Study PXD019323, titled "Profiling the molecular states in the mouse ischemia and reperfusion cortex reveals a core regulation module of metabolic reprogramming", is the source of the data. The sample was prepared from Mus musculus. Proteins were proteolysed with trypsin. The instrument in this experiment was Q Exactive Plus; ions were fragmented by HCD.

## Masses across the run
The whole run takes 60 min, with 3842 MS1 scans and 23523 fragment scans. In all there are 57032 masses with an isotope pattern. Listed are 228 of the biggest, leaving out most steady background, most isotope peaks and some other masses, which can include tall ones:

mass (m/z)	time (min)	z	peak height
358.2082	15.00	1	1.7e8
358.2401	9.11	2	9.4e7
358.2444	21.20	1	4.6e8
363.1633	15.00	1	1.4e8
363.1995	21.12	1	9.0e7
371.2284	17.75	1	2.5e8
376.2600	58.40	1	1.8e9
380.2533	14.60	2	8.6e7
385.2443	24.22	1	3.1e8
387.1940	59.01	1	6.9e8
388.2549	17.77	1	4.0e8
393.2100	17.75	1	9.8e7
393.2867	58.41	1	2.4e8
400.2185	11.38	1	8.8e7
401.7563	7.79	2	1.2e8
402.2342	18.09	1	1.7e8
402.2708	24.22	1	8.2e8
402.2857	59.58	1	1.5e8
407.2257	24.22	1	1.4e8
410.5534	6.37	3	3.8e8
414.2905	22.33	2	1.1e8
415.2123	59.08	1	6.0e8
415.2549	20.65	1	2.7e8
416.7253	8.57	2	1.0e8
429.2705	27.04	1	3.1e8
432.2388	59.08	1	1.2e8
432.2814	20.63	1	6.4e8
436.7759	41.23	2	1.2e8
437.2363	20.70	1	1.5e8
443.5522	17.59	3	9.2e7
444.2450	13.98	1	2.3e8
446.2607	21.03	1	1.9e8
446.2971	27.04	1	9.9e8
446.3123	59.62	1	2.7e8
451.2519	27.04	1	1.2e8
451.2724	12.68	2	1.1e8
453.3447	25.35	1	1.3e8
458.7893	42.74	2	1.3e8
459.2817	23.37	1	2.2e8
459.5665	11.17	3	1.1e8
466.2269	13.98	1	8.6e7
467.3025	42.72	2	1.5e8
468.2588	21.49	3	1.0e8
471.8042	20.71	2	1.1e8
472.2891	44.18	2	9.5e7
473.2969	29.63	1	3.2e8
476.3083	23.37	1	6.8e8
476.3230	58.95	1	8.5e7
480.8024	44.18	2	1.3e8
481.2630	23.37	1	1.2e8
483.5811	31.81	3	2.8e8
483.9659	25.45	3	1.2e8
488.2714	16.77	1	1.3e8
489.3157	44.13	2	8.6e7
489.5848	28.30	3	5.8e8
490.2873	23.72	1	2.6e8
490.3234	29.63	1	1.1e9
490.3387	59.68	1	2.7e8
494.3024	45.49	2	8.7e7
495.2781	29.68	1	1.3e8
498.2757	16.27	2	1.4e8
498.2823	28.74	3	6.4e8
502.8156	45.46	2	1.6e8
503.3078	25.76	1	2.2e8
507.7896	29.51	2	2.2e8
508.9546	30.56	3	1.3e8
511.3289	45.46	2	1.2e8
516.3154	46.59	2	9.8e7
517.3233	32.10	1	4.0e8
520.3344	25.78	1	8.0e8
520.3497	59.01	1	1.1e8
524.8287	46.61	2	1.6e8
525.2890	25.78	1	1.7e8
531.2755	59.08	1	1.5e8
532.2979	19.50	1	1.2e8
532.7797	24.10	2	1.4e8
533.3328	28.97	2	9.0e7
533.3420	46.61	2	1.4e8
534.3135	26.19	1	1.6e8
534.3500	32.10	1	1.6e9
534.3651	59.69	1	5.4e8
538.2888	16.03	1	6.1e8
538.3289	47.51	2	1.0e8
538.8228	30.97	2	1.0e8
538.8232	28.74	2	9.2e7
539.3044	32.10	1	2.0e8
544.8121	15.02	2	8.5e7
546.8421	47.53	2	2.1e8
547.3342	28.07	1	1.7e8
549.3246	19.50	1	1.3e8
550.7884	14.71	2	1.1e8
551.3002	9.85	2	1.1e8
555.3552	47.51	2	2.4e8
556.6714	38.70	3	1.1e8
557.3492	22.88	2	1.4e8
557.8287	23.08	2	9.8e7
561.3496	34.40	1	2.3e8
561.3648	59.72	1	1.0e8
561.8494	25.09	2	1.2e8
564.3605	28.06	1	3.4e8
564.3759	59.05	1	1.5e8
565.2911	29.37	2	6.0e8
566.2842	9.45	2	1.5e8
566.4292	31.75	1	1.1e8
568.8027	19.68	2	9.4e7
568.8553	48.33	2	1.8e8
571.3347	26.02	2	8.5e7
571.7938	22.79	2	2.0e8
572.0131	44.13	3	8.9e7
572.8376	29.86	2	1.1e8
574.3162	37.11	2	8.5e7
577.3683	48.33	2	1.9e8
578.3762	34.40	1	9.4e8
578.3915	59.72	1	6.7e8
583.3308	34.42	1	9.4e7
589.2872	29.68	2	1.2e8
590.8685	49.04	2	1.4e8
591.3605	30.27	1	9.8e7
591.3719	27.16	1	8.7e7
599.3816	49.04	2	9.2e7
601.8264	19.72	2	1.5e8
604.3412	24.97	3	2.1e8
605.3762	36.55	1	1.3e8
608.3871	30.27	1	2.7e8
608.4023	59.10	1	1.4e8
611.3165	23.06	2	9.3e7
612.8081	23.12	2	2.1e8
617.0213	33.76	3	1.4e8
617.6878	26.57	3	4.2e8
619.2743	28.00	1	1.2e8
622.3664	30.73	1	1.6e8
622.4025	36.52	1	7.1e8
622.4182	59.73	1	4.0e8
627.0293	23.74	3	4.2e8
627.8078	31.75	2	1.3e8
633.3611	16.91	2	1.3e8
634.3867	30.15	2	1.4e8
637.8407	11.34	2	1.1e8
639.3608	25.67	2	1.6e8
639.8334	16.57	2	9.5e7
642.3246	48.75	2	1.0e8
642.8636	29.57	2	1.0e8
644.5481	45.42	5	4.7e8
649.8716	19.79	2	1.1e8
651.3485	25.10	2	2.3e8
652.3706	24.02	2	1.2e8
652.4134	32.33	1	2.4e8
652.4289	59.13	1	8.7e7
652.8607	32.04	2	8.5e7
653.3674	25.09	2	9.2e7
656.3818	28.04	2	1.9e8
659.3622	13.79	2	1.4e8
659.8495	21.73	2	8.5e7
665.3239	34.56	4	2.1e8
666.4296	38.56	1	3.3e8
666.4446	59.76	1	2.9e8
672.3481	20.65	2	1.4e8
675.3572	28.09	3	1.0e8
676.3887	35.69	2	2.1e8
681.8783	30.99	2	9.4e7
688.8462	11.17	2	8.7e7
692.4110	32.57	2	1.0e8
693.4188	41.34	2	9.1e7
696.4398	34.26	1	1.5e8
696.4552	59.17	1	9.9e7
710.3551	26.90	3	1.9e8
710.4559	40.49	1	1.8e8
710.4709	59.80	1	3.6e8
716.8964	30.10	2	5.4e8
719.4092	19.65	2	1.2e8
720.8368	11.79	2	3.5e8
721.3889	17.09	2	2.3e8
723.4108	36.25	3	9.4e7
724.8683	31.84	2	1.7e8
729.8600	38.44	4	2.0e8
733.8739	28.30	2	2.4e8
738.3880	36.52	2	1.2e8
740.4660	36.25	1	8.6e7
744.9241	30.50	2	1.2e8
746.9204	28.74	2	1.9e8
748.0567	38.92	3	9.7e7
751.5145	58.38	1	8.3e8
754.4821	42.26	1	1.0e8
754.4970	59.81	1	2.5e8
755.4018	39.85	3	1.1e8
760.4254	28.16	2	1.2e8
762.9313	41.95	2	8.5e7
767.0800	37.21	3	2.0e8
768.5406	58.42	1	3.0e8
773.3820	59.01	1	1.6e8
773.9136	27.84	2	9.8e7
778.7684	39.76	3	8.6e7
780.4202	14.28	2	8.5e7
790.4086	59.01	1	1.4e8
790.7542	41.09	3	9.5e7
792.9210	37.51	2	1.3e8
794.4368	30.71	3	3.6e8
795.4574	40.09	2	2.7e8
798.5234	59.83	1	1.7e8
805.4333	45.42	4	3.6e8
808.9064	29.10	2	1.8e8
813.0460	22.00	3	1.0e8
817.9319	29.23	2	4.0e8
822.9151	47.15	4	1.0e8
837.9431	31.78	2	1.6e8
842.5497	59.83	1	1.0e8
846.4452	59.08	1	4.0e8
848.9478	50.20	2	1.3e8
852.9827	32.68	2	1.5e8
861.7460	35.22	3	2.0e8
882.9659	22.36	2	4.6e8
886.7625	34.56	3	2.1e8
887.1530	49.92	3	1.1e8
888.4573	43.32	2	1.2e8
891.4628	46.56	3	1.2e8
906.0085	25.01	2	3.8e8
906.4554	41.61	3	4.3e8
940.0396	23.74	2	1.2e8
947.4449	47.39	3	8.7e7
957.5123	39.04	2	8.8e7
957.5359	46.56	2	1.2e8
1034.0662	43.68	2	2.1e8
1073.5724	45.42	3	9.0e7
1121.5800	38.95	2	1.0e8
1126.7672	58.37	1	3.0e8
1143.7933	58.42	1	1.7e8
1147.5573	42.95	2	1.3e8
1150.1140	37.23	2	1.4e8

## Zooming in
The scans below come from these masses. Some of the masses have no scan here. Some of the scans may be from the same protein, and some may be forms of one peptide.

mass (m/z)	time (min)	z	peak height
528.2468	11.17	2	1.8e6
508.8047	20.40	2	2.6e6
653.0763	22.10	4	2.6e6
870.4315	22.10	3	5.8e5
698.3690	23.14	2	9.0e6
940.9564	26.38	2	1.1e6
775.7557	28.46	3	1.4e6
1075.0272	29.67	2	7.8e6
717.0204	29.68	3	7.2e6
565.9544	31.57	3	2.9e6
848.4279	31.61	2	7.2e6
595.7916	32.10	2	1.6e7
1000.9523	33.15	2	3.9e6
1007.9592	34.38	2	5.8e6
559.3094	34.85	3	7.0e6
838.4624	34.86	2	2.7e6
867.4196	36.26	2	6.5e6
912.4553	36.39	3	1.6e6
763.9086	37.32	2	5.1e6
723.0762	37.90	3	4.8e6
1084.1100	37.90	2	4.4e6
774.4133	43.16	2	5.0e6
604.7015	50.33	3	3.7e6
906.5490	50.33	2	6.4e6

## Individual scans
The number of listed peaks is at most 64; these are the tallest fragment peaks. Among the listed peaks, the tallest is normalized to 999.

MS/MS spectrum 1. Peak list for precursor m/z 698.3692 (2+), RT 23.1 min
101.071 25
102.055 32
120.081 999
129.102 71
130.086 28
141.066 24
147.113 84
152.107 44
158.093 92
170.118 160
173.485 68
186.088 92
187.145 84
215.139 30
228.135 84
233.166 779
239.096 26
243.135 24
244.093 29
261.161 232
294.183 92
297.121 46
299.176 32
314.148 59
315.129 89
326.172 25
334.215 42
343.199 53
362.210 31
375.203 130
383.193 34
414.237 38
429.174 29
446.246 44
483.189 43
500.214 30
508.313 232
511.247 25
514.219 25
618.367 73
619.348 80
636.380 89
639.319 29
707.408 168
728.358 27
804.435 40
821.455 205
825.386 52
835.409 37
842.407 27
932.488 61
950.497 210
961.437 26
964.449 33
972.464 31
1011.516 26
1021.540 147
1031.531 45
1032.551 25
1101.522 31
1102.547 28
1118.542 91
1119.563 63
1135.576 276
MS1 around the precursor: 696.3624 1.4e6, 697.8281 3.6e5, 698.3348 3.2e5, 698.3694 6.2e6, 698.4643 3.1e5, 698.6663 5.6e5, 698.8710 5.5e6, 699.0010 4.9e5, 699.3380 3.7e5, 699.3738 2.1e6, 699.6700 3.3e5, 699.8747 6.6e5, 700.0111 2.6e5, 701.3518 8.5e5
Fragment ions:
147.113 → y1 +K
294.183 → y2 +F
508.313 → y3 +K[+86.0368]
636.380 → y4 +Q
707.408 → y5 +A
821.455 → y6 +N
950.497 → y7 +E
1021.540 → y8 +A
1135.576 → y9 +N
261.161 → b2 +FL
375.203 → b3 +N
446.246 → b4 +A
1102.547 → b9
129.102 → y1-H2O
130.086 → y1-NH3
618.367 → y4-H2O
619.348 → y4-NH3
804.435 → y6-NH3
932.488 → y7-H2O
1118.542 → y9-NH3
233.166 → a2
158.093 → internal NA-CO
186.088 → internal NA
228.135 → internal LN
244.093 → internal EN
297.121 → internal NAE-H2O
314.148 → internal NAQ
315.129 → internal NAE
334.215 → internal K[+86.0368]F-CO
343.199 → internal QK[+86.0368]
362.210 → internal K[+86.0368]F
414.237 → internal AQK[+86.0368]
429.174 → internal NAEN
101.071 → imm Q
102.055 → imm E
120.081 → imm F
Candidate: FLNAENAQK[+86.0368]FK
Probability: 90%

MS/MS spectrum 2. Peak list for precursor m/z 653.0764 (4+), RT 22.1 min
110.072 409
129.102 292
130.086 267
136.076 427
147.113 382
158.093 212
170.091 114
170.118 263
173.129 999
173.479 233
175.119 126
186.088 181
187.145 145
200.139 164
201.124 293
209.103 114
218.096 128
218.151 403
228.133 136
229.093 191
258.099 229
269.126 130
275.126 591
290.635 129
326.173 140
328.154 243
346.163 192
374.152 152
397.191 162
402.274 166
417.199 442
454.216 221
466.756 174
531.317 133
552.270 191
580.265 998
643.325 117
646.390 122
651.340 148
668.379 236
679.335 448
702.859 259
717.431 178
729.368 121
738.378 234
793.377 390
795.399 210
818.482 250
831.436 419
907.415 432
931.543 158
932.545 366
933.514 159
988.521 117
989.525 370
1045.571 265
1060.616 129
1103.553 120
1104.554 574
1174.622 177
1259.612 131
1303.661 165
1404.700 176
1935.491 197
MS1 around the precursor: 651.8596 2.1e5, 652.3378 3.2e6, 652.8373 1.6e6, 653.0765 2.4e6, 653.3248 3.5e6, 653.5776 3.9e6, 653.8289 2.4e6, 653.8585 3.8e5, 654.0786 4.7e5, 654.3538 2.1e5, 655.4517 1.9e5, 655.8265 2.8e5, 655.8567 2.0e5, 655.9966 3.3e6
Fragment ions:
147.113 → y1 +K
218.151 → y2 +A
402.274 → y4 +AL
531.317 → y5 +E
668.379 → y6 +H
831.436 → y7 +Y
1045.571 → y8 +K[+86.0368]
1174.622 → y9 +E
1303.661 → y10 +E
1404.700 → y11 +T
702.859 → y11^2+
738.378 → y12^2+ +A
795.399 → y13^2+ +N
275.126 → b2 +HH
346.163 → b3 +A
417.199 → b4 +A
209.103 → b4^2+
580.265 → b5 +Y
290.635 → b5^2+
679.335 → b6 +V
793.377 → b7 +N
397.191 → b7^2+
907.415 → b8 +N
454.216 → b8^2+
129.102 → y1-H2O
130.086 → y1-NH3
200.139 → y2-H2O
201.124 → y2-NH3
651.340 → y6-NH3
326.173 → y6-NH3^2+
643.325 → y10-H2O^2+
729.368 → y12-H2O^2+
328.154 → b3-H2O
552.270 → a5
158.093 → internal NA-CO
186.088 → internal NA
228.133 → internal NL
229.093 → internal NN
110.072 → imm H
136.076 → imm Y
Candidate: HHAAYVNNLNATEEK[+86.0368]YHEALAK
Probability: 90%

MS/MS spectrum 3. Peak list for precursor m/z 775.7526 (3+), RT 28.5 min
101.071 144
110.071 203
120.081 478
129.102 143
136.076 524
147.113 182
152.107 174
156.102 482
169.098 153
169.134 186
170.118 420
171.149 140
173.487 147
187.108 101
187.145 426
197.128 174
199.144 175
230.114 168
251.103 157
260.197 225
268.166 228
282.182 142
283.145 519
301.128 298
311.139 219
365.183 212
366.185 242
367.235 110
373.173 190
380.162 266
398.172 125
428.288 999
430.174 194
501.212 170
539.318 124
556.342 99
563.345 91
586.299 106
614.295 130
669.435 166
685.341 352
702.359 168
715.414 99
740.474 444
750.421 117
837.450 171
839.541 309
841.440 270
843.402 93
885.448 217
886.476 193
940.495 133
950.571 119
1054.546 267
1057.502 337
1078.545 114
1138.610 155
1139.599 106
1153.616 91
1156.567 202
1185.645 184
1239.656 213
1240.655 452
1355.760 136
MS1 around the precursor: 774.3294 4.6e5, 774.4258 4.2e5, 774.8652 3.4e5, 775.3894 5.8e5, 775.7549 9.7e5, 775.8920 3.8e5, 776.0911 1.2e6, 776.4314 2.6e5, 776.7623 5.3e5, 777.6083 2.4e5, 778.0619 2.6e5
Fragment ions:
147.113 → y1 +K
260.197 → y2 +L
428.288 → y4 +PA
556.342 → y5 +Q
669.435 → y6 +L
740.474 → y7 +A
839.541 → y8 +V
301.128 → b2 +YH
430.174 → b3 +E
501.212 → b4 +A
614.295 → b5 +L
685.341 → b6 +A
885.448 → b7 +K[+72.0211]
1057.502 → b9 +GD
1156.567 → b10 +V
129.102 → y1-H2O
539.318 → y5-NH3
950.571 → y9-NH3
940.495 → b17-H2O^2+
586.299 → a5
282.182 → internal PAL
373.173 → internal K[+72.0211]GD
101.071 → imm Q
110.071 → imm H
136.076 → imm Y
Candidate: YHEALAK[+72.0211]GDVTTQVALQPALK
Probability: 90%

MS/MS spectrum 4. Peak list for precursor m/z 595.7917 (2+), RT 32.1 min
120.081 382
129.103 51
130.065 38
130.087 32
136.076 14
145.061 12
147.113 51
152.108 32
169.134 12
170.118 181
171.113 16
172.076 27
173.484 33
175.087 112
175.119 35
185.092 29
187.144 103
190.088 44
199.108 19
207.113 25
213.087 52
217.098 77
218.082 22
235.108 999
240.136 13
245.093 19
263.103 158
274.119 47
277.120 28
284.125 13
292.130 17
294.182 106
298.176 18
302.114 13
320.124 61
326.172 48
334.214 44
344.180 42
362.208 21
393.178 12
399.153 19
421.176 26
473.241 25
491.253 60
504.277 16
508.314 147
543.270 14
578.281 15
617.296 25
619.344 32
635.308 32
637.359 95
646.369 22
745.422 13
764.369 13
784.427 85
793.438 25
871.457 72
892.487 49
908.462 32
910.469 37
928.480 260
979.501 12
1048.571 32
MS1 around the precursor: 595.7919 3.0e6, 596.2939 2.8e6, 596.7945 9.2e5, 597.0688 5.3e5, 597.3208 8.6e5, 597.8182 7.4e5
Fragment ions:
147.113 → y1 +K
294.182 → y2 +F
508.314 → y3 +K[+86.0368]
637.359 → y4 +E
784.427 → y5 +F
871.457 → y6 +S
928.480 → y7 +G
263.103 → b2 +DF
320.124 → b3 +G
129.103 → y1-H2O
130.087 → y1-NH3
619.344 → y4-H2O
910.469 → y7-H2O
245.093 → b2-H2O
302.114 → b3-H2O
235.108 → a2
292.130 → a3
145.061 → internal GS
277.120 → internal FE
326.172 → internal EK[+86.0368]-H2O
334.214 → internal K[+86.0368]F-CO
344.180 → internal EK[+86.0368]
362.208 → internal K[+86.0368]F
421.176 → internal GSFE
473.241 → internal FEK[+86.0368]-H2O
491.253 → internal FEK[+86.0368]
578.281 → internal SFEK[+86.0368]
120.081 → imm F
Candidate: DFGSFEK[+86.0368]FK
Probability: 90%

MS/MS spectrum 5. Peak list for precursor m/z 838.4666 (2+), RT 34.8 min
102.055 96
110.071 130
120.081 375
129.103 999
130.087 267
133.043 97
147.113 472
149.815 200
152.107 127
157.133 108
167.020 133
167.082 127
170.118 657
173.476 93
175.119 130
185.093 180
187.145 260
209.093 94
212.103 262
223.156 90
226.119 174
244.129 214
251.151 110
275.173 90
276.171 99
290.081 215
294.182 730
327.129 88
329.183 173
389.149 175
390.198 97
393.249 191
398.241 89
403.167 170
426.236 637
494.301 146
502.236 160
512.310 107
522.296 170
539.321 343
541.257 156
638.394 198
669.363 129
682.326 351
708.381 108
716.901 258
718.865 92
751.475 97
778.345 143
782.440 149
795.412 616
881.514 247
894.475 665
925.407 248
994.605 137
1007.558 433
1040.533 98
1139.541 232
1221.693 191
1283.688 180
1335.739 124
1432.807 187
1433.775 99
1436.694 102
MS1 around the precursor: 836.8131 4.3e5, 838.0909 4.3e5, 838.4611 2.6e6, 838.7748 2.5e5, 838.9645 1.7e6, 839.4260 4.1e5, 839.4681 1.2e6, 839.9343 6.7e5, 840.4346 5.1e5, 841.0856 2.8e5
Fragment ions:
147.113 → y1 +K
294.182 → y2 +F
393.249 → y3 +V
522.296 → y4 +E
682.326 → y5 +C[+57.0215]
795.412 → y6 +L
894.475 → y7 +V
1007.558 → y8 +L
1221.693 → y9 +K[+86.0368]
1335.739 → y10 +N
1432.807 → y11 +P
716.901 → y11^2+
244.129 → b2 +KD
669.363 → b5 +PNK[+86.0368]
782.440 → b6 +L
881.514 → b7 +V
994.605 → b8 +L
1283.688 → b10 +C[+57.0215]E
129.103 → y1-H2O
130.087 → y1-NH3
276.171 → y2-H2O
708.381 → y11-NH3^2+
226.119 → b2-H2O
212.103 → internal PN
290.081 → internal C[+57.0215]E
327.129 → internal DPN
329.183 → internal NK[+86.0368]
389.149 → internal C[+57.0215]EV
403.167 → internal LC[+57.0215]E
426.236 → internal PNK[+86.0368]
502.236 → internal VLC[+57.0215]E
539.321 → internal PNK[+86.0368]L
638.394 → internal PNK[+86.0368]LV
751.475 → internal PNK[+86.0368]LVL
102.055 → imm E
120.081 → imm F
133.043 → imm C(cam)
Candidate: KDPNK[+86.0368]LVLC[+57.0215]EVFK
Probability: 90%

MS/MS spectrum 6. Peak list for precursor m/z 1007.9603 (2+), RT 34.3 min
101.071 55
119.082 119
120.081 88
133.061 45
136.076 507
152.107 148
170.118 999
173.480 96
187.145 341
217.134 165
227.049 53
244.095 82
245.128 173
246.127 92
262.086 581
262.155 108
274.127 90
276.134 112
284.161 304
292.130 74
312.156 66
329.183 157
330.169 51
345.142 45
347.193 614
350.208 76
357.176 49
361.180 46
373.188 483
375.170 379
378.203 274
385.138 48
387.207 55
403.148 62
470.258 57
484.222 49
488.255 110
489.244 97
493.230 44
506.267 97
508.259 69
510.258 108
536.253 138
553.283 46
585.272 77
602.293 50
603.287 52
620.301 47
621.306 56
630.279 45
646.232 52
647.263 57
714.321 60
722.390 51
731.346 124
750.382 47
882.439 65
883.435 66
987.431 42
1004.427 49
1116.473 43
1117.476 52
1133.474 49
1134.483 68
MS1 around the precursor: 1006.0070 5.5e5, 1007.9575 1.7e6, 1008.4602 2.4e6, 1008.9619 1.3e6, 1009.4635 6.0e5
Fragment ions:
133.061 → y1 +N
347.193 → y2 +K[+86.0368]
510.258 → y3 +Y
882.439 → y6 +PFQ
262.086 → b2 +TC[+57.0215]
375.170 → b3 +L
488.255 → b4 +L
602.293 → b5 +N
731.346 → b6 +E
1004.427 → b9 +TGD
1133.474 → b10 +E
329.183 → y2-H2O
330.169 → y2-NH3
493.230 → y3-NH3
620.301 → y4-H2O
585.272 → b5-NH3
714.321 → b6-NH3
345.142 → internal NET
357.176 → internal LNE
373.188 → internal PFQ
387.207 → internal C[+57.0215]LL
403.148 → internal ETGD
470.258 → internal LLNE
536.253 → internal PFQY
750.382 → internal PFQYK[+86.0368]
101.071 → imm Q
120.081 → imm F
136.076 → imm Y
883.435 → y6 iso1
1134.483 → b10 iso1
Candidate: TC[+57.0215]LLNETGDEPFQYK[+86.0368]N
Probability: 90%

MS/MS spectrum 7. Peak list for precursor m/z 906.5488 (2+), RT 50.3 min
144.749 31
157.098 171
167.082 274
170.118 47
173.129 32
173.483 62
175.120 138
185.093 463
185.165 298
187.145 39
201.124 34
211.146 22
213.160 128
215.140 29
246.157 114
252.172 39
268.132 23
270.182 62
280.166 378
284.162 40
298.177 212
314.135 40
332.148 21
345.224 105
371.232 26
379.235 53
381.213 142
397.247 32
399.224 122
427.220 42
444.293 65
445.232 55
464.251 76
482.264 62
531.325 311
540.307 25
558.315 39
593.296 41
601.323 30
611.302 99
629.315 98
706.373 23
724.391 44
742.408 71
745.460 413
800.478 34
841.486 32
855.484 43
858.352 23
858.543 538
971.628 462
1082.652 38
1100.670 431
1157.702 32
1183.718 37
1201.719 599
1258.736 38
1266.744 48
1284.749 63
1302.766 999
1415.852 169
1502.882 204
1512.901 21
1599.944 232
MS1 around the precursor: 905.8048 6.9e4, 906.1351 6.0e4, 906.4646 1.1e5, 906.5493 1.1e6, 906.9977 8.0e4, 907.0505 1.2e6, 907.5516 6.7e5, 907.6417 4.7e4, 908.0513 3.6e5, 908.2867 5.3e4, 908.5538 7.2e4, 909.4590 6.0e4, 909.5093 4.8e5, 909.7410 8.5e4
Fragment ions:
175.120 → y1 +R
246.157 → y2 +A
345.224 → y3 +V
444.293 → y4 +V
531.325 → y5 +S
745.460 → y6 +K[+86.0368]
858.543 → y7 +L
971.628 → y8 +I
1100.670 → y9 +E
1201.719 → y10 +T
1302.766 → y11 +T
1415.852 → y12 +I
1502.882 → y13 +S
1599.944 → y14 +P
800.478 → y14^2+
213.160 → b2 +VL
397.247 → b4 +PS
1082.652 → y9-H2O
1183.718 → y10-H2O
1284.749 → y11-H2O
379.235 → b4-H2O
185.165 → a2
157.098 → internal PS-CO
167.082 → internal PS-H2O
173.129 → internal SI-CO
185.093 → internal PS
187.145 → internal IT-CO
201.124 → internal SI
211.146 → internal LP
215.140 → internal IT
270.182 → internal VVA
280.166 → internal LPS-H2O
298.177 → internal LPS
314.135 → internal TTE-H2O
332.148 → internal TTE
399.224 → internal PSIT
445.232 → internal ITTE
629.315 → internal PSITTE
Candidate: VLPSITTEILK[+86.0368]SVVAR
Probability: 90%

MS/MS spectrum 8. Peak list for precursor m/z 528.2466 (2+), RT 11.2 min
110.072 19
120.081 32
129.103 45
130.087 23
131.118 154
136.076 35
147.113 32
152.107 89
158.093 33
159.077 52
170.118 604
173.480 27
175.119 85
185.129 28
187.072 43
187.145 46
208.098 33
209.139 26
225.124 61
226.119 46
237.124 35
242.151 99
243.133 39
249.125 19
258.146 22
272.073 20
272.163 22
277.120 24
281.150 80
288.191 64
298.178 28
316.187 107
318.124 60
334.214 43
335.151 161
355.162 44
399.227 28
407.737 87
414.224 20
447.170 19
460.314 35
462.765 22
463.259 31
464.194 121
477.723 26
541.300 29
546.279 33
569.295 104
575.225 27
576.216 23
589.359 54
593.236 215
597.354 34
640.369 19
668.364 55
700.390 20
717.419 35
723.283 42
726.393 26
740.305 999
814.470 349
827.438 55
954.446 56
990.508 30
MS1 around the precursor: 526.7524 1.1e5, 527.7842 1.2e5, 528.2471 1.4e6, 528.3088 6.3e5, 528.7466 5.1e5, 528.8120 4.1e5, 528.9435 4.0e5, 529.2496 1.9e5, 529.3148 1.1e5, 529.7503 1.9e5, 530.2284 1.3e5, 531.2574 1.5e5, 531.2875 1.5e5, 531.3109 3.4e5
Fragment ions:
175.119 → y1 +R
335.151 → y2 +C[+57.0215]
464.194 → y3 +E
593.236 → y4 +E
740.305 → y5 +F
954.446 → y6 +K[+86.0368]
477.723 → y6^2+
316.187 → b2 +TK[+86.0368]
463.259 → b3 +F
158.093 → y1-NH3
318.124 → y2-NH3
447.170 → y3-NH3
575.225 → y4-H2O
576.216 → y4-NH3
723.283 → y5-NH3
298.178 → b2-H2O
288.191 → a2
249.125 → internal FE-CO
277.120 → internal FE
120.081 → imm F
Candidate: TK[+86.0368]FEEC[+57.0215]R
Probability: 90%

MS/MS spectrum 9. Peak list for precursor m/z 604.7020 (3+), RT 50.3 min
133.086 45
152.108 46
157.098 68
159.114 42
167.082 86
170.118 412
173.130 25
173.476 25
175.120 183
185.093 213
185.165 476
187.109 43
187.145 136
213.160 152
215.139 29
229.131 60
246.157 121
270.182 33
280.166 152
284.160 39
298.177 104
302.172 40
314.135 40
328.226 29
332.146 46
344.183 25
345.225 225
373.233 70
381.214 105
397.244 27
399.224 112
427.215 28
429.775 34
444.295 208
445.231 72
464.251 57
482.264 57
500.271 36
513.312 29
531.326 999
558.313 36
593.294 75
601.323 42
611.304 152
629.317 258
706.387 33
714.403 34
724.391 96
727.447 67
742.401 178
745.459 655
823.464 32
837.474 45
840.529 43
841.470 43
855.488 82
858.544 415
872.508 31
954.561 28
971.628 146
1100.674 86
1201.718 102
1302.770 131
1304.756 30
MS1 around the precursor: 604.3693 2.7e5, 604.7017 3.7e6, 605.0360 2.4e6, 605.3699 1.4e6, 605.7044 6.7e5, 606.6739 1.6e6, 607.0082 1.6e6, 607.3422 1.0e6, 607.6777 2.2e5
Same neutral mass as scan 7, in a different charge state and at about the same time. The peaks in common include scan 7's y4, y5, y6, y7, y8, y9, y10 and y11.
Fragment ions:
175.120 → y1 +R
246.157 → y2 +A
345.225 → y3 +V
444.295 → y4 +V
531.326 → y5 +S
745.459 → y6 +K[+86.0368]
373.233 → y6^2+
858.544 → y7 +L
429.775 → y7^2+
971.628 → y8 +I
1100.674 → y9 +E
1201.718 → y10 +T
1302.770 → y11 +T
213.160 → b2 +VL
397.244 → b4 +PS
841.470 → b8
954.561 → b9 +I
229.131 → y2-NH3
513.312 → y5-H2O
727.447 → y6-H2O
840.529 → y7-H2O
823.464 → b8-H2O
185.165 → a2
157.098 → internal PS-CO
159.114 → internal SV-CO
167.082 → internal PS-H2O
185.093 → internal PS
187.109 → internal SV
187.145 → internal IT-CO
215.139 → internal IT
270.182 → internal VVA
280.166 → internal LPS-H2O
284.160 → internal K[+86.0368]S-H2O
298.177 → internal LPS
302.172 → internal K[+86.0368]S
314.135 → internal TTE-H2O
328.226 → internal LK[+86.0368]
332.146 → internal TTE
344.183 → internal TEI
399.224 → internal PSIT
445.231 → internal ITTE
500.271 → internal PSITT
629.317 → internal PSITTE
Candidate: VLPSITTEILK[+86.0368]SVVAR
Probability: 90%

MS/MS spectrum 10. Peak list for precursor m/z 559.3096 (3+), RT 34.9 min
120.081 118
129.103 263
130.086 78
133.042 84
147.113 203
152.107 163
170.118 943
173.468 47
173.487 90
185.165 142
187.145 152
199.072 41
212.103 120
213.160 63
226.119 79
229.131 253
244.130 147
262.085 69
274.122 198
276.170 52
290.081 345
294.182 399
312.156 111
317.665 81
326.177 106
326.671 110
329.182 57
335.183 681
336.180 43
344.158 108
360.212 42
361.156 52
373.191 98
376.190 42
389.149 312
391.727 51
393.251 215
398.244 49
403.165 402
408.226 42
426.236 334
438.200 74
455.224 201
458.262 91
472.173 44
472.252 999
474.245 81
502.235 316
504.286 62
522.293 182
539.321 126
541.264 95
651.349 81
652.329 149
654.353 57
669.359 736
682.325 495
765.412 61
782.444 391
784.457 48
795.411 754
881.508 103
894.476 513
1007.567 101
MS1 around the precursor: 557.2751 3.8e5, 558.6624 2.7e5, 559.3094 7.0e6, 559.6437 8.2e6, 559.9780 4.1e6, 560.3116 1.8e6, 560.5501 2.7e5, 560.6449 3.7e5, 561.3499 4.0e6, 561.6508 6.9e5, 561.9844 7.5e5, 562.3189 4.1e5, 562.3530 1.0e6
Same neutral mass as scan 5, at another charge and at about the same time. Recurring here: that scan's y1, y2, y3, y4, y5, y6, y7 and y8.
Fragment ions:
147.113 → y1 +K
294.182 → y2 +F
393.251 → y3 +V
522.293 → y4 +E
682.325 → y5 +C[+57.0215]
795.411 → y6 +L
894.476 → y7 +V
1007.567 → y8 +L
504.286 → y8^2+
244.130 → b2 +KD
455.224 → b4 +PN
669.359 → b5 +K[+86.0368]
335.183 → b5^2+
782.444 → b6 +L
391.727 → b6^2+
881.508 → b7 +V
765.412 → b12^2+
129.103 → y1-H2O
130.086 → y1-NH3
276.170 → y2-H2O
226.119 → b2-H2O
438.200 → b4-NH3
651.349 → b5-H2O
652.329 → b5-NH3
326.177 → b5-H2O^2+
326.671 → b5-NH3^2+
185.165 → internal LV-CO
212.103 → internal PN
213.160 → internal LV
262.085 → internal C[+57.0215]E-CO
274.122 → internal LC[+57.0215]
290.081 → internal C[+57.0215]E
329.182 → internal NK[+86.0368]
373.191 → internal VLC[+57.0215]
376.190 → internal EVF
389.149 → internal C[+57.0215]EV
403.165 → internal LC[+57.0215]E
426.236 → internal PNK[+86.0368]
502.235 → internal VLC[+57.0215]E
539.321 → internal PNK[+86.0368]L
541.264 → internal DPNK[+86.0368]
120.081 → imm F
133.042 → imm C(cam)
Candidate: KDPNK[+86.0368]LVLC[+57.0215]EVFK
Probability: 90%

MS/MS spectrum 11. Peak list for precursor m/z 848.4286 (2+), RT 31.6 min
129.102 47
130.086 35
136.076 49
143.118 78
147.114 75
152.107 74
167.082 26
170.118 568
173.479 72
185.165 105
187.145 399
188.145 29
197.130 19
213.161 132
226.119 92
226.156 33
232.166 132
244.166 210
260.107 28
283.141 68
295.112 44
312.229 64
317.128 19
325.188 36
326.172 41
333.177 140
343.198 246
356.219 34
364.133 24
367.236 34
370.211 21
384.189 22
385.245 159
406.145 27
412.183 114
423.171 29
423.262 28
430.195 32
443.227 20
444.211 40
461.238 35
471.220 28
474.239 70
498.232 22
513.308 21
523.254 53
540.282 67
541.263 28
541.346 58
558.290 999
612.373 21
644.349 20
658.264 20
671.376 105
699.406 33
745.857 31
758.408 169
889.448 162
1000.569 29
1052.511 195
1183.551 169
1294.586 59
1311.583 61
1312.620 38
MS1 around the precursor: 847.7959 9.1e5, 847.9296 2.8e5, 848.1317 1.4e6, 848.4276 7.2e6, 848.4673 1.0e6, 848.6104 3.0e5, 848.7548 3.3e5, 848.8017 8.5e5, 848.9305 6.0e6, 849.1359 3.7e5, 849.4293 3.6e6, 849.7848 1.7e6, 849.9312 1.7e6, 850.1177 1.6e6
Fragment ions:
147.114 → y1 +K
333.177 → y3 +GE
461.238 → y4 +Q
558.290 → y5 +P
671.376 → y6 +L
758.408 → y7 +S
889.448 → y8 +M
1052.511 → y9 +Y
1183.551 → y10 +M
385.245 → b3 +GIK[+86.0368]
513.308 → b4 +Q
644.349 → b5 +M
129.102 → y1-H2O
130.086 → y1-NH3
443.227 → y4-H2O
444.211 → y4-NH3
540.282 → y5-H2O
541.263 → y5-NH3
1294.586 → y11-NH3
367.236 → b3-H2O
143.118 → a2
226.119 → internal PQ
260.107 → internal QM
283.141 → internal PQG
295.112 → internal MY
343.198 → internal K[+86.0368]Q
412.183 → internal PQGE
423.171 → internal QMY
474.239 → internal K[+86.0368]QM
136.076 → imm Y
Candidate: GIK[+86.0368]QMYMSLPQGEK
Probability: 90%

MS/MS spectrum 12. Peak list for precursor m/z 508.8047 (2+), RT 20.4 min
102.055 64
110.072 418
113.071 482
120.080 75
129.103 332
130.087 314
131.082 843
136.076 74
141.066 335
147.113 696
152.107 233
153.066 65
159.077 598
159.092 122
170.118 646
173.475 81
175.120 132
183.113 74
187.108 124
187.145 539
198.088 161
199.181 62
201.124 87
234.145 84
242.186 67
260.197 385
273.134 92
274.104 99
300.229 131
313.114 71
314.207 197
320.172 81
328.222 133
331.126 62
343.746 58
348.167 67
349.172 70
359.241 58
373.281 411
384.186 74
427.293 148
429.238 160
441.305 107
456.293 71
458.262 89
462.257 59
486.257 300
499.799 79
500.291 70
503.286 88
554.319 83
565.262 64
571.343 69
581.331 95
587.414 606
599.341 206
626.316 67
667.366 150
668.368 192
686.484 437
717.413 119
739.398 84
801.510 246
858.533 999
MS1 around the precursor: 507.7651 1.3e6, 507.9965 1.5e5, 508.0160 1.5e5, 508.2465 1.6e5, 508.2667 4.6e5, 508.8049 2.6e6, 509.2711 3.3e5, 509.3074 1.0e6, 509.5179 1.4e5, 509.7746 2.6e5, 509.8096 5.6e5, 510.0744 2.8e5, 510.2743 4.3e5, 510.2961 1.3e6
Fragment ions:
147.113 → y1 +K
260.197 → y2 +L
373.281 → y3 +L
587.414 → y4 +K[+86.0368]
686.484 → y5 +V
343.746 → y5^2+
801.510 → y6 +D
858.533 → y7 +G
159.077 → b2 +GT
331.126 → b4 +GD
129.103 → y1-H2O
130.087 → y1-NH3
242.186 → y2-H2O
141.066 → b2-H2O
198.088 → b3-H2O
313.114 → b4-H2O
626.316 → b6-H2O
739.398 → b7-H2O
131.082 → a2
499.799 → prec-H2O^2+
500.291 → prec-NH3^2+
274.104 → internal TGD
300.229 → internal K[+86.0368]L-CO
314.207 → internal VK[+86.0368]
328.222 → internal K[+86.0368]L
427.293 → internal VK[+86.0368]L
429.238 → internal DVK[+86.0368]
441.305 → internal K[+86.0368]LL
486.257 → internal GDVK[+86.0368]
Candidate: GTGDVK[+86.0368]LLK
Probability: 90%

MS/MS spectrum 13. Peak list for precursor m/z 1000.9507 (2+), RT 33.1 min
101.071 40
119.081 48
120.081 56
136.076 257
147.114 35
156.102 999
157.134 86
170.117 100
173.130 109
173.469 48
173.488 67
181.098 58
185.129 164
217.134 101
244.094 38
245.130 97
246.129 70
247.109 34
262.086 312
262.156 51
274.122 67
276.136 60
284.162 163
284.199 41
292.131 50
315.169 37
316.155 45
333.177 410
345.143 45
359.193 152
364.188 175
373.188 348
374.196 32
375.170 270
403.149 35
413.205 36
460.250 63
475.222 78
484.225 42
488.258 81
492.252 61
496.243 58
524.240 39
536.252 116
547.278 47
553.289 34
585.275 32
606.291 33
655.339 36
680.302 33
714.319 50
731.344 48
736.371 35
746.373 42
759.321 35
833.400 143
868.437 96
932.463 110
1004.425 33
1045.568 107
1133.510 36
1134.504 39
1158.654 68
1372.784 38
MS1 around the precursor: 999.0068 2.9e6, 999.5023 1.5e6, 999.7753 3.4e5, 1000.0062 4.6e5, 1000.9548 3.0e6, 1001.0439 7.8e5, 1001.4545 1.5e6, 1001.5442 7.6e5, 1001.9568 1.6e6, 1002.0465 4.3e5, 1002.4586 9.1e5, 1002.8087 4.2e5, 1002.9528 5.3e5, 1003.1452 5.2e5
Compared with scan 6, the neutral mass is about 14.02 Da lighter. Shared peaks include that scan's b2, b3, b4, b6 and b9. Shifted by that mass: scan 6's y2 to 333.177, y3 to 496.243, y6 to 868.437.
Fragment ions:
333.177 → y2 +K[+72.0211]N
496.243 → y3 +Y
868.437 → y6 +PFQ
262.086 → b2 +TC[+57.0215]
375.170 → b3 +L
488.258 → b4 +L
731.344 → b6 +NE
1004.425 → b9 +TGD
315.169 → y2-H2O
316.155 → y2-NH3
606.291 → y4-H2O
585.275 → b5-NH3
714.319 → b6-NH3
345.143 → internal NET
373.188 → internal PFQ
403.149 → internal ETGD
536.252 → internal PFQY
736.371 → internal PFQYK[+72.0211]
101.071 → imm Q
120.081 → imm F
136.076 → imm Y
Candidate: TC[+57.0215]LLNETGDEPFQYK[+72.0211]N
Probability: 90%

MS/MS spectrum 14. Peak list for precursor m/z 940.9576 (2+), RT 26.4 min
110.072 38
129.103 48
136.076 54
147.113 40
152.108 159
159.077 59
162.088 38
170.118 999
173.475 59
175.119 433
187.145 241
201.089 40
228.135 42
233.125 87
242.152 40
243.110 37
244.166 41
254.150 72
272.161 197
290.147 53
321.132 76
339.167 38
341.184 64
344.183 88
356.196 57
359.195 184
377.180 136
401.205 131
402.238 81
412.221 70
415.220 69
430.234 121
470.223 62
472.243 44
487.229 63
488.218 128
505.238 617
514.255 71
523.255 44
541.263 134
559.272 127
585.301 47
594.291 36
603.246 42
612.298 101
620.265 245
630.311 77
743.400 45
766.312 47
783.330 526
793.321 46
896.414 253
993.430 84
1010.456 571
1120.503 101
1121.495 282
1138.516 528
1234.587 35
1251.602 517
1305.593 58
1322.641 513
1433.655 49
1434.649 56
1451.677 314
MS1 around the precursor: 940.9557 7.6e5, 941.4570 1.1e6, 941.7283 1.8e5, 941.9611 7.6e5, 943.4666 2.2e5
Fragment ions:
175.119 → y1 +R
290.147 → y2 +D
377.180 → y3 +S
505.238 → y4 +Q
620.265 → y5 +D
783.330 → y6 +Y
896.414 → y7 +I
1010.456 → y8 +N
1138.516 → y9 +Q
1251.602 → y10 +L
1322.641 → y11 +A
1451.677 → y12 +E
159.077 → b2 +AS
430.234 → b4 +GK[+86.0368]
559.272 → b5 +E
630.311 → b6 +A
743.400 → b7 +L
487.229 → y4-H2O
603.246 → y5-NH3
993.430 → y8-NH3
1120.503 → y9-H2O
1121.495 → y9-NH3
1434.649 → y12-NH3
412.221 → b4-H2O
541.263 → b5-H2O
612.298 → b6-H2O
402.238 → a4
201.089 → internal EA
228.135 → internal NI
242.152 → internal LQ
243.110 → internal QN
244.166 → internal GK[+86.0368]-CO
272.161 → internal GK[+86.0368]
341.184 → internal SGK[+86.0368]-H2O
344.183 → internal K[+86.0368]E
356.196 → internal LQN
359.195 → internal SGK[+86.0368]
401.205 → internal GK[+86.0368]E
415.220 → internal K[+86.0368]EA
472.243 → internal GK[+86.0368]EA
136.076 → imm Y
Candidate: ASGK[+86.0368]EALQNIYDQSDR
Probability: 90%

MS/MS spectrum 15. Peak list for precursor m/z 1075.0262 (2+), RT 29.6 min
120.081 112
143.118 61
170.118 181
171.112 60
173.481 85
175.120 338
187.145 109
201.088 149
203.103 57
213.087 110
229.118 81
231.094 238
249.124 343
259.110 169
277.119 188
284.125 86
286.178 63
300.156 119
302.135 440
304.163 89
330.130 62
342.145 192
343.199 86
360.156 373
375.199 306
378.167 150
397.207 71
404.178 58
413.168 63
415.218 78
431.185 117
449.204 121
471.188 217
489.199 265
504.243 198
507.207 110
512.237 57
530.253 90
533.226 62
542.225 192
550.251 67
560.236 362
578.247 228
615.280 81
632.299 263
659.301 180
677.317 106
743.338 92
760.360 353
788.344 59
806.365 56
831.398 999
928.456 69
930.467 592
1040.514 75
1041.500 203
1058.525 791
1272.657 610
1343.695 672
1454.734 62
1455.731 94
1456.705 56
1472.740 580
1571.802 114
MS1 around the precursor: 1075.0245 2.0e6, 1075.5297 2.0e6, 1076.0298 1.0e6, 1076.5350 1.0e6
Fragment ions:
175.120 → y1 +R
304.163 → y2 +E
375.199 → y3 +A
504.243 → y4 +E
632.299 → y5 +Q
760.360 → y6 +Q
831.398 → y7 +A
930.467 → y8 +V
1058.525 → y9 +Q
1272.657 → y10 +K[+86.0368]
1343.695 → y11 +A
1472.740 → y12 +E
1571.802 → y13 +V
277.119 → b2 +EF
378.167 → b3 +T
507.207 → b4 +E
578.247 → b5 +A
677.317 → b6 +V
806.365 → b7 +E
615.280 → y5-NH3
743.338 → y6-NH3
1040.514 → y9-H2O
1041.500 → y9-NH3
1454.734 → y12-H2O
928.456 → y16-NH3^2+
259.110 → b2-H2O
360.156 → b3-H2O
489.199 → b4-H2O
560.236 → b5-H2O
659.301 → b6-H2O
788.344 → b7-H2O
249.124 → a2
550.251 → a5
143.118 → internal AV-CO
171.112 → internal AV
201.088 → internal EA
229.118 → internal VE
284.125 → internal TEA-H2O
286.178 → internal AK[+86.0368]
300.156 → internal EAV
302.135 → internal TEA
330.130 → internal EAE
343.199 → internal K[+86.0368]Q
397.207 → internal EAK[+86.0368]-H2O
415.218 → internal EAK[+86.0368]
449.204 → internal FTEA
120.081 → imm F
1455.731 → y12-H2O iso1
Candidate: EFTEAVEAK[+86.0368]QVAQQEAER
Probability: 90%

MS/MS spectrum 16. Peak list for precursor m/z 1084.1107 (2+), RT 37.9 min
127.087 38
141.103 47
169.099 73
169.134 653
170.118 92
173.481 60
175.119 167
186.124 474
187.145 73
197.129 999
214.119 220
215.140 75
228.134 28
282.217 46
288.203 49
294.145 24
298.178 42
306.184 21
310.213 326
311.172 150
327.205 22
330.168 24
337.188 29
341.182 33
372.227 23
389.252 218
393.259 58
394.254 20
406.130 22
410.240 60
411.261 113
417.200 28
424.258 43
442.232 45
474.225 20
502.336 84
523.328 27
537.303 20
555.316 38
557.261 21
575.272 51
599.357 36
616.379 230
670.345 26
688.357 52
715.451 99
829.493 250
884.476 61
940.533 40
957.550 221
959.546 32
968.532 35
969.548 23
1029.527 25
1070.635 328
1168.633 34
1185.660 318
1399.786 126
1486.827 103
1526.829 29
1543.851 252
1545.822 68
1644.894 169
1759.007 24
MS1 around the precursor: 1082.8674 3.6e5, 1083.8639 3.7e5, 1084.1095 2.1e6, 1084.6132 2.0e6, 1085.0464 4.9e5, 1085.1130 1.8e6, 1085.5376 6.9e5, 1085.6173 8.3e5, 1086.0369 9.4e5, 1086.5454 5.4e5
Fragment ions:
175.119 → y1 +R
288.203 → y2 +L
389.252 → y3 +T
502.336 → y4 +I
616.379 → y5 +N
715.451 → y6 +V
829.493 → y7 +N
957.550 → y8 +Q
1070.635 → y9 +L
1185.660 → y10 +D
1399.786 → y11 +K[+86.0368]
1486.827 → y12 +S
1543.851 → y13 +G
1644.894 → y14 +T
214.119 → b2 +NV
311.172 → b3 +P
410.240 → b4 +V
523.328 → b5 +I
372.227 → y3-NH3
599.357 → y5-NH3
1168.633 → y10-NH3
1526.829 → y13-NH3
294.145 → b3-NH3
186.124 → a2
169.134 → internal VP-CO
187.145 → internal IT-CO
197.129 → internal VP
215.140 → internal IT
228.134 → internal NI
310.213 → internal PVI
327.205 → internal VNI
330.168 → internal K[+86.0368]D
411.261 → internal PVIT
417.200 → internal SK[+86.0368]D
555.316 → internal PVITGS
Candidate: NVPVITGSK[+86.0368]DLQNVNITLR
Probability: 90%

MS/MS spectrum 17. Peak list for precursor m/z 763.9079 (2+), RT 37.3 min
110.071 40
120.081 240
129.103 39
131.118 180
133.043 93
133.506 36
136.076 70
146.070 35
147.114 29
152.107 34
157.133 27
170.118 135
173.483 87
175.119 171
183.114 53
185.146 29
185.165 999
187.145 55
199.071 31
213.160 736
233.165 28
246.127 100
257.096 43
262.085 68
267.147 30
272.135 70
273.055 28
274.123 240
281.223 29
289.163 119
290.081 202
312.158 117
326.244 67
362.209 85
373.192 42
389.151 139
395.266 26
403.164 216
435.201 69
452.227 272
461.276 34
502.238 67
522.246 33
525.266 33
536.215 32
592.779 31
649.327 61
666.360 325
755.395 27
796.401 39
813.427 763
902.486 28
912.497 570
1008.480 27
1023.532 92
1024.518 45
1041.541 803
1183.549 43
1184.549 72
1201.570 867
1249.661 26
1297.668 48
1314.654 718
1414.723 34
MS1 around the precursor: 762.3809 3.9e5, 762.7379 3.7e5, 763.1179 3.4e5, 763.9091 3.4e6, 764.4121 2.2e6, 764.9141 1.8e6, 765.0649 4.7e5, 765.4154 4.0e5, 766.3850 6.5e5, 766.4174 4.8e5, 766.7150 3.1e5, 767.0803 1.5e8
Fragment ions:
175.119 → y1 +R
289.163 → y2 +N
452.227 → y3 +Y
666.360 → y4 +K[+86.0368]
813.427 → y5 +F
912.497 → y6 +V
1041.541 → y7 +E
1201.570 → y8 +C[+57.0215]
1314.654 → y9 +L
213.160 → b2 +LV
326.244 → b3 +L
272.135 → y2-NH3
435.201 → y3-NH3
649.327 → y4-NH3
796.401 → y5-NH3
1023.532 → y7-H2O
1024.518 → y7-NH3
1183.549 → y8-H2O
1184.549 → y8-NH3
592.779 → y8-NH3^2+
185.165 → a2
755.395 → prec-NH3^2+
246.127 → internal LC[+57.0215]-CO
262.085 → internal C[+57.0215]E-CO
274.123 → internal LC[+57.0215]
290.081 → internal C[+57.0215]E
362.209 → internal FK[+86.0368]
373.192 → internal VLC[+57.0215]
389.151 → internal C[+57.0215]EV
403.164 → internal LC[+57.0215]E
461.276 → internal VFK[+86.0368]
502.238 → internal VLC[+57.0215]E
536.215 → internal C[+57.0215]EVF
120.081 → imm F
133.043 → imm C(cam)
136.076 → imm Y
Candidate: LVLC[+57.0215]EVFK[+86.0368]YNR
Probability: 90%

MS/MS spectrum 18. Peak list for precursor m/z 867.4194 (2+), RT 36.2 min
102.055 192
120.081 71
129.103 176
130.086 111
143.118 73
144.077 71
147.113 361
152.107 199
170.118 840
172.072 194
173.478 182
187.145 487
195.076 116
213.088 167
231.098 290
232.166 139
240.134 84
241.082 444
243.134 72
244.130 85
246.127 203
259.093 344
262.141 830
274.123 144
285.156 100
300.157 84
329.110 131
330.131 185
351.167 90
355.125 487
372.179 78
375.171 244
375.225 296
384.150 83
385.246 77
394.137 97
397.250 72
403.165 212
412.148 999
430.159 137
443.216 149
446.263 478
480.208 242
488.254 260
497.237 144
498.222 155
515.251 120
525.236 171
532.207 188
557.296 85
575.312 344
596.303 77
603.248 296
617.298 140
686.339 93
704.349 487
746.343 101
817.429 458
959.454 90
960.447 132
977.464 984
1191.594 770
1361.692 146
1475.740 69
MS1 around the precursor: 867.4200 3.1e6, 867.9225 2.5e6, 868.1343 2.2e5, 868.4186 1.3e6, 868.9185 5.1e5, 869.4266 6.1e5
Fragment ions:
147.113 → y1 +K
262.141 → y2 +D
375.225 → y3 +I
446.263 → y4 +A
704.349 → y6 +EE
817.429 → y7 +I
977.464 → y8 +C[+57.0215]
1191.594 → y9 +K[+86.0368]
596.303 → y9^2+
1361.692 → y11 +GL
1475.740 → y12 +N
259.093 → b2 +EE
430.159 → b4 +NG
129.103 → y1-H2O
130.086 → y1-NH3
244.130 → y2-H2O
557.296 → y5-H2O
686.339 → y6-H2O
959.454 → y8-H2O
241.082 → b2-H2O
355.125 → b3-H2O
412.148 → b4-H2O
525.236 → b5-H2O
102.055 → a1
231.098 → a2
144.077 → internal NG-CO
172.072 → internal NG
243.134 → internal IE
246.127 → internal C[+57.0215]I-CO
274.123 → internal C[+57.0215]I
285.156 → internal NGL
300.157 → internal AID
330.131 → internal EEA
372.179 → internal IEE
375.171 → internal K[+86.0368]C[+57.0215]
385.246 → internal GLK[+86.0368]
403.165 → internal C[+57.0215]IE
443.216 → internal IEEA
488.254 → internal LK[+86.0368]C[+57.0215]
532.207 → internal C[+57.0215]IEE
617.298 → internal K[+86.0368]C[+57.0215]IE
Candidate: EENGLK[+86.0368]C[+57.0215]IEEAIDK
Probability: 90%

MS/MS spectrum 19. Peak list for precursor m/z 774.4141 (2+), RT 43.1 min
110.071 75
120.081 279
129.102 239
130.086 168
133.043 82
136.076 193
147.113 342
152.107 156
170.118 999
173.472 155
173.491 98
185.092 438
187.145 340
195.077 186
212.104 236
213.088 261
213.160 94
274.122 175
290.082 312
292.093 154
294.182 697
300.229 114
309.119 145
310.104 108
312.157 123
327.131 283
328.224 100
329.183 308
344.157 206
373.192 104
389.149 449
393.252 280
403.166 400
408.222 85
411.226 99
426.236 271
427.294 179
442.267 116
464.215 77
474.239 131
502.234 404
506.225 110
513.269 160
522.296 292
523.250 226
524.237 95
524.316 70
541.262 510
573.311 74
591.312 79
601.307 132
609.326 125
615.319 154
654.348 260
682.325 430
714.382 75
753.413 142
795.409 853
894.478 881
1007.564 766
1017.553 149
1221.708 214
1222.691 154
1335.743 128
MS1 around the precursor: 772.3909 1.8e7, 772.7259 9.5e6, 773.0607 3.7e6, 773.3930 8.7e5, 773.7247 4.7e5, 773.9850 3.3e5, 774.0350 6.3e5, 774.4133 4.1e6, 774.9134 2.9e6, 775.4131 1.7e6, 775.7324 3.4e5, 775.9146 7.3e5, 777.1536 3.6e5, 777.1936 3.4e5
Relative to scan 10, this peptide measures about 128.09 Da lighter. The peaks in common include scan 10's y1, y2, y3, y4, y5, y6, y7 and y8. Moved by the same mass: scan 10's b4 to 327.131 (b3 here), b5 to 541.262 (b4 here), b6 to 654.348 (b5 here), b7 to 753.413 (b6 here).
Fragment ions:
147.113 → y1 +K
294.182 → y2 +F
393.252 → y3 +V
522.296 → y4 +E
682.325 → y5 +C[+57.0215]
795.409 → y6 +L
894.478 → y7 +V
1007.564 → y8 +L
1221.708 → y9 +K[+86.0368]
1335.743 → y10 +N
213.088 → b2 +DP
327.131 → b3 +N
541.262 → b4 +K[+86.0368]
654.348 → b5 +L
753.413 → b6 +V
129.102 → y1-H2O
130.086 → y1-NH3
195.077 → b2-H2O
309.119 → b3-H2O
310.104 → b3-NH3
523.250 → b4-H2O
524.237 → b4-NH3
185.092 → a2
513.269 → a4
212.104 → internal PN
213.160 → internal LV
274.122 → internal LC[+57.0215]
290.082 → internal C[+57.0215]E
300.229 → internal K[+86.0368]L-CO
328.224 → internal K[+86.0368]L
329.183 → internal NK[+86.0368]
373.192 → internal VLC[+57.0215]
389.149 → internal C[+57.0215]EV
403.166 → internal LC[+57.0215]E
426.236 → internal PNK[+86.0368]
427.294 → internal K[+86.0368]LV
442.267 → internal NK[+86.0368]L
502.234 → internal VLC[+57.0215]E
120.081 → imm F
133.043 → imm C(cam)
Candidate: DPNK[+86.0368]LVLC[+57.0215]EVFK
Probability: 90%

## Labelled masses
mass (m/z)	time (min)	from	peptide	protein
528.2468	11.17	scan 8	TK[+86.0368]FEEC[+57.0215]R	Ranbp1
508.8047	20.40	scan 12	GTGDVK[+86.0368]LLK	Ranbp1
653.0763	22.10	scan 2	HHAAYVNNLNATEEK[+86.0368]YHEALAK	Sod2
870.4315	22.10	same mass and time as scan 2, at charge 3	HHAAYVNNLNATEEK[+86.0368]YHEALAK	Sod2
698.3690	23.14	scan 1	FLNAENAQK[+86.0368]FK	Ranbp1
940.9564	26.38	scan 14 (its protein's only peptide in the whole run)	ASGK[+86.0368]EALQNIYDQSDR	Dpysl2 (rests on one peptide)
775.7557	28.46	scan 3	YHEALAK[+72.0211]GDVTTQVALQPALK	Sod2
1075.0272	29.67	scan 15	EFTEAVEAK[+86.0368]QVAQQEAER	Phb1
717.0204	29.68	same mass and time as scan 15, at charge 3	EFTEAVEAK[+86.0368]QVAQQEAER	Phb1
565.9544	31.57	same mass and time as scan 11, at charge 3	GIK[+86.0368]QMYMSLPQGEK	Glul
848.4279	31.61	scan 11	GIK[+86.0368]QMYMSLPQGEK	Glul
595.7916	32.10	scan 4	DFGSFEK[+86.0368]FK	Sod2
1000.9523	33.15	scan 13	TC[+57.0215]LLNETGDEPFQYK[+72.0211]N	Glul
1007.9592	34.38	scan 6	TC[+57.0215]LLNETGDEPFQYK[+86.0368]N	Glul
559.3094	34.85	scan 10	KDPNK[+86.0368]LVLC[+57.0215]EVFK	Glul
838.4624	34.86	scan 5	KDPNK[+86.0368]LVLC[+57.0215]EVFK	Glul
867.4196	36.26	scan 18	EENGLK[+86.0368]C[+57.0215]IEEAIDK	Glul
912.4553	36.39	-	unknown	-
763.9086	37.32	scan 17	LVLC[+57.0215]EVFK[+86.0368]YNR	Glul
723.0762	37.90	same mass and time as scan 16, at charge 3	NVPVITGSK[+86.0368]DLQNVNITLR	Phb1
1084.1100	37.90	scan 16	NVPVITGSK[+86.0368]DLQNVNITLR	Phb1
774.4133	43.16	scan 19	DPNK[+86.0368]LVLC[+57.0215]EVFK	Glul
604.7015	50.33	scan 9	VLPSITTEILK[+86.0368]SVVAR	Phb1
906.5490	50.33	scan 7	VLPSITTEILK[+86.0368]SVVAR	Phb1

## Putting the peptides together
- Scans 1, 8 and 12: 3 peptides of Ran-specific GTPase-activating protein (Ranbp1, P34022). These scans cover residues 71-79 and 142-159 of its 203 residues.
- Scans 2, 3 and 4: 3 peptides of Superoxide dismutase [Mn], mitochondrial (Sod2, P09671). These scans cover residues 54-89 and 124-132 of its 222 residues.
- Scans 5, 6, 10, 11, 13, 17, 18 and 19: 6 peptides of Glutamine synthetase (Glul, P15105). These scans cover residues 12-25, 91-106, 263-276 and 358-373 of its 373 residues.
- Scans 7, 9, 15 and 16: 3 peptides of Prohibitin 1 (Phb1, P67778). These scans cover residues 75-93, 118-133 and 178-195 of its 272 residues.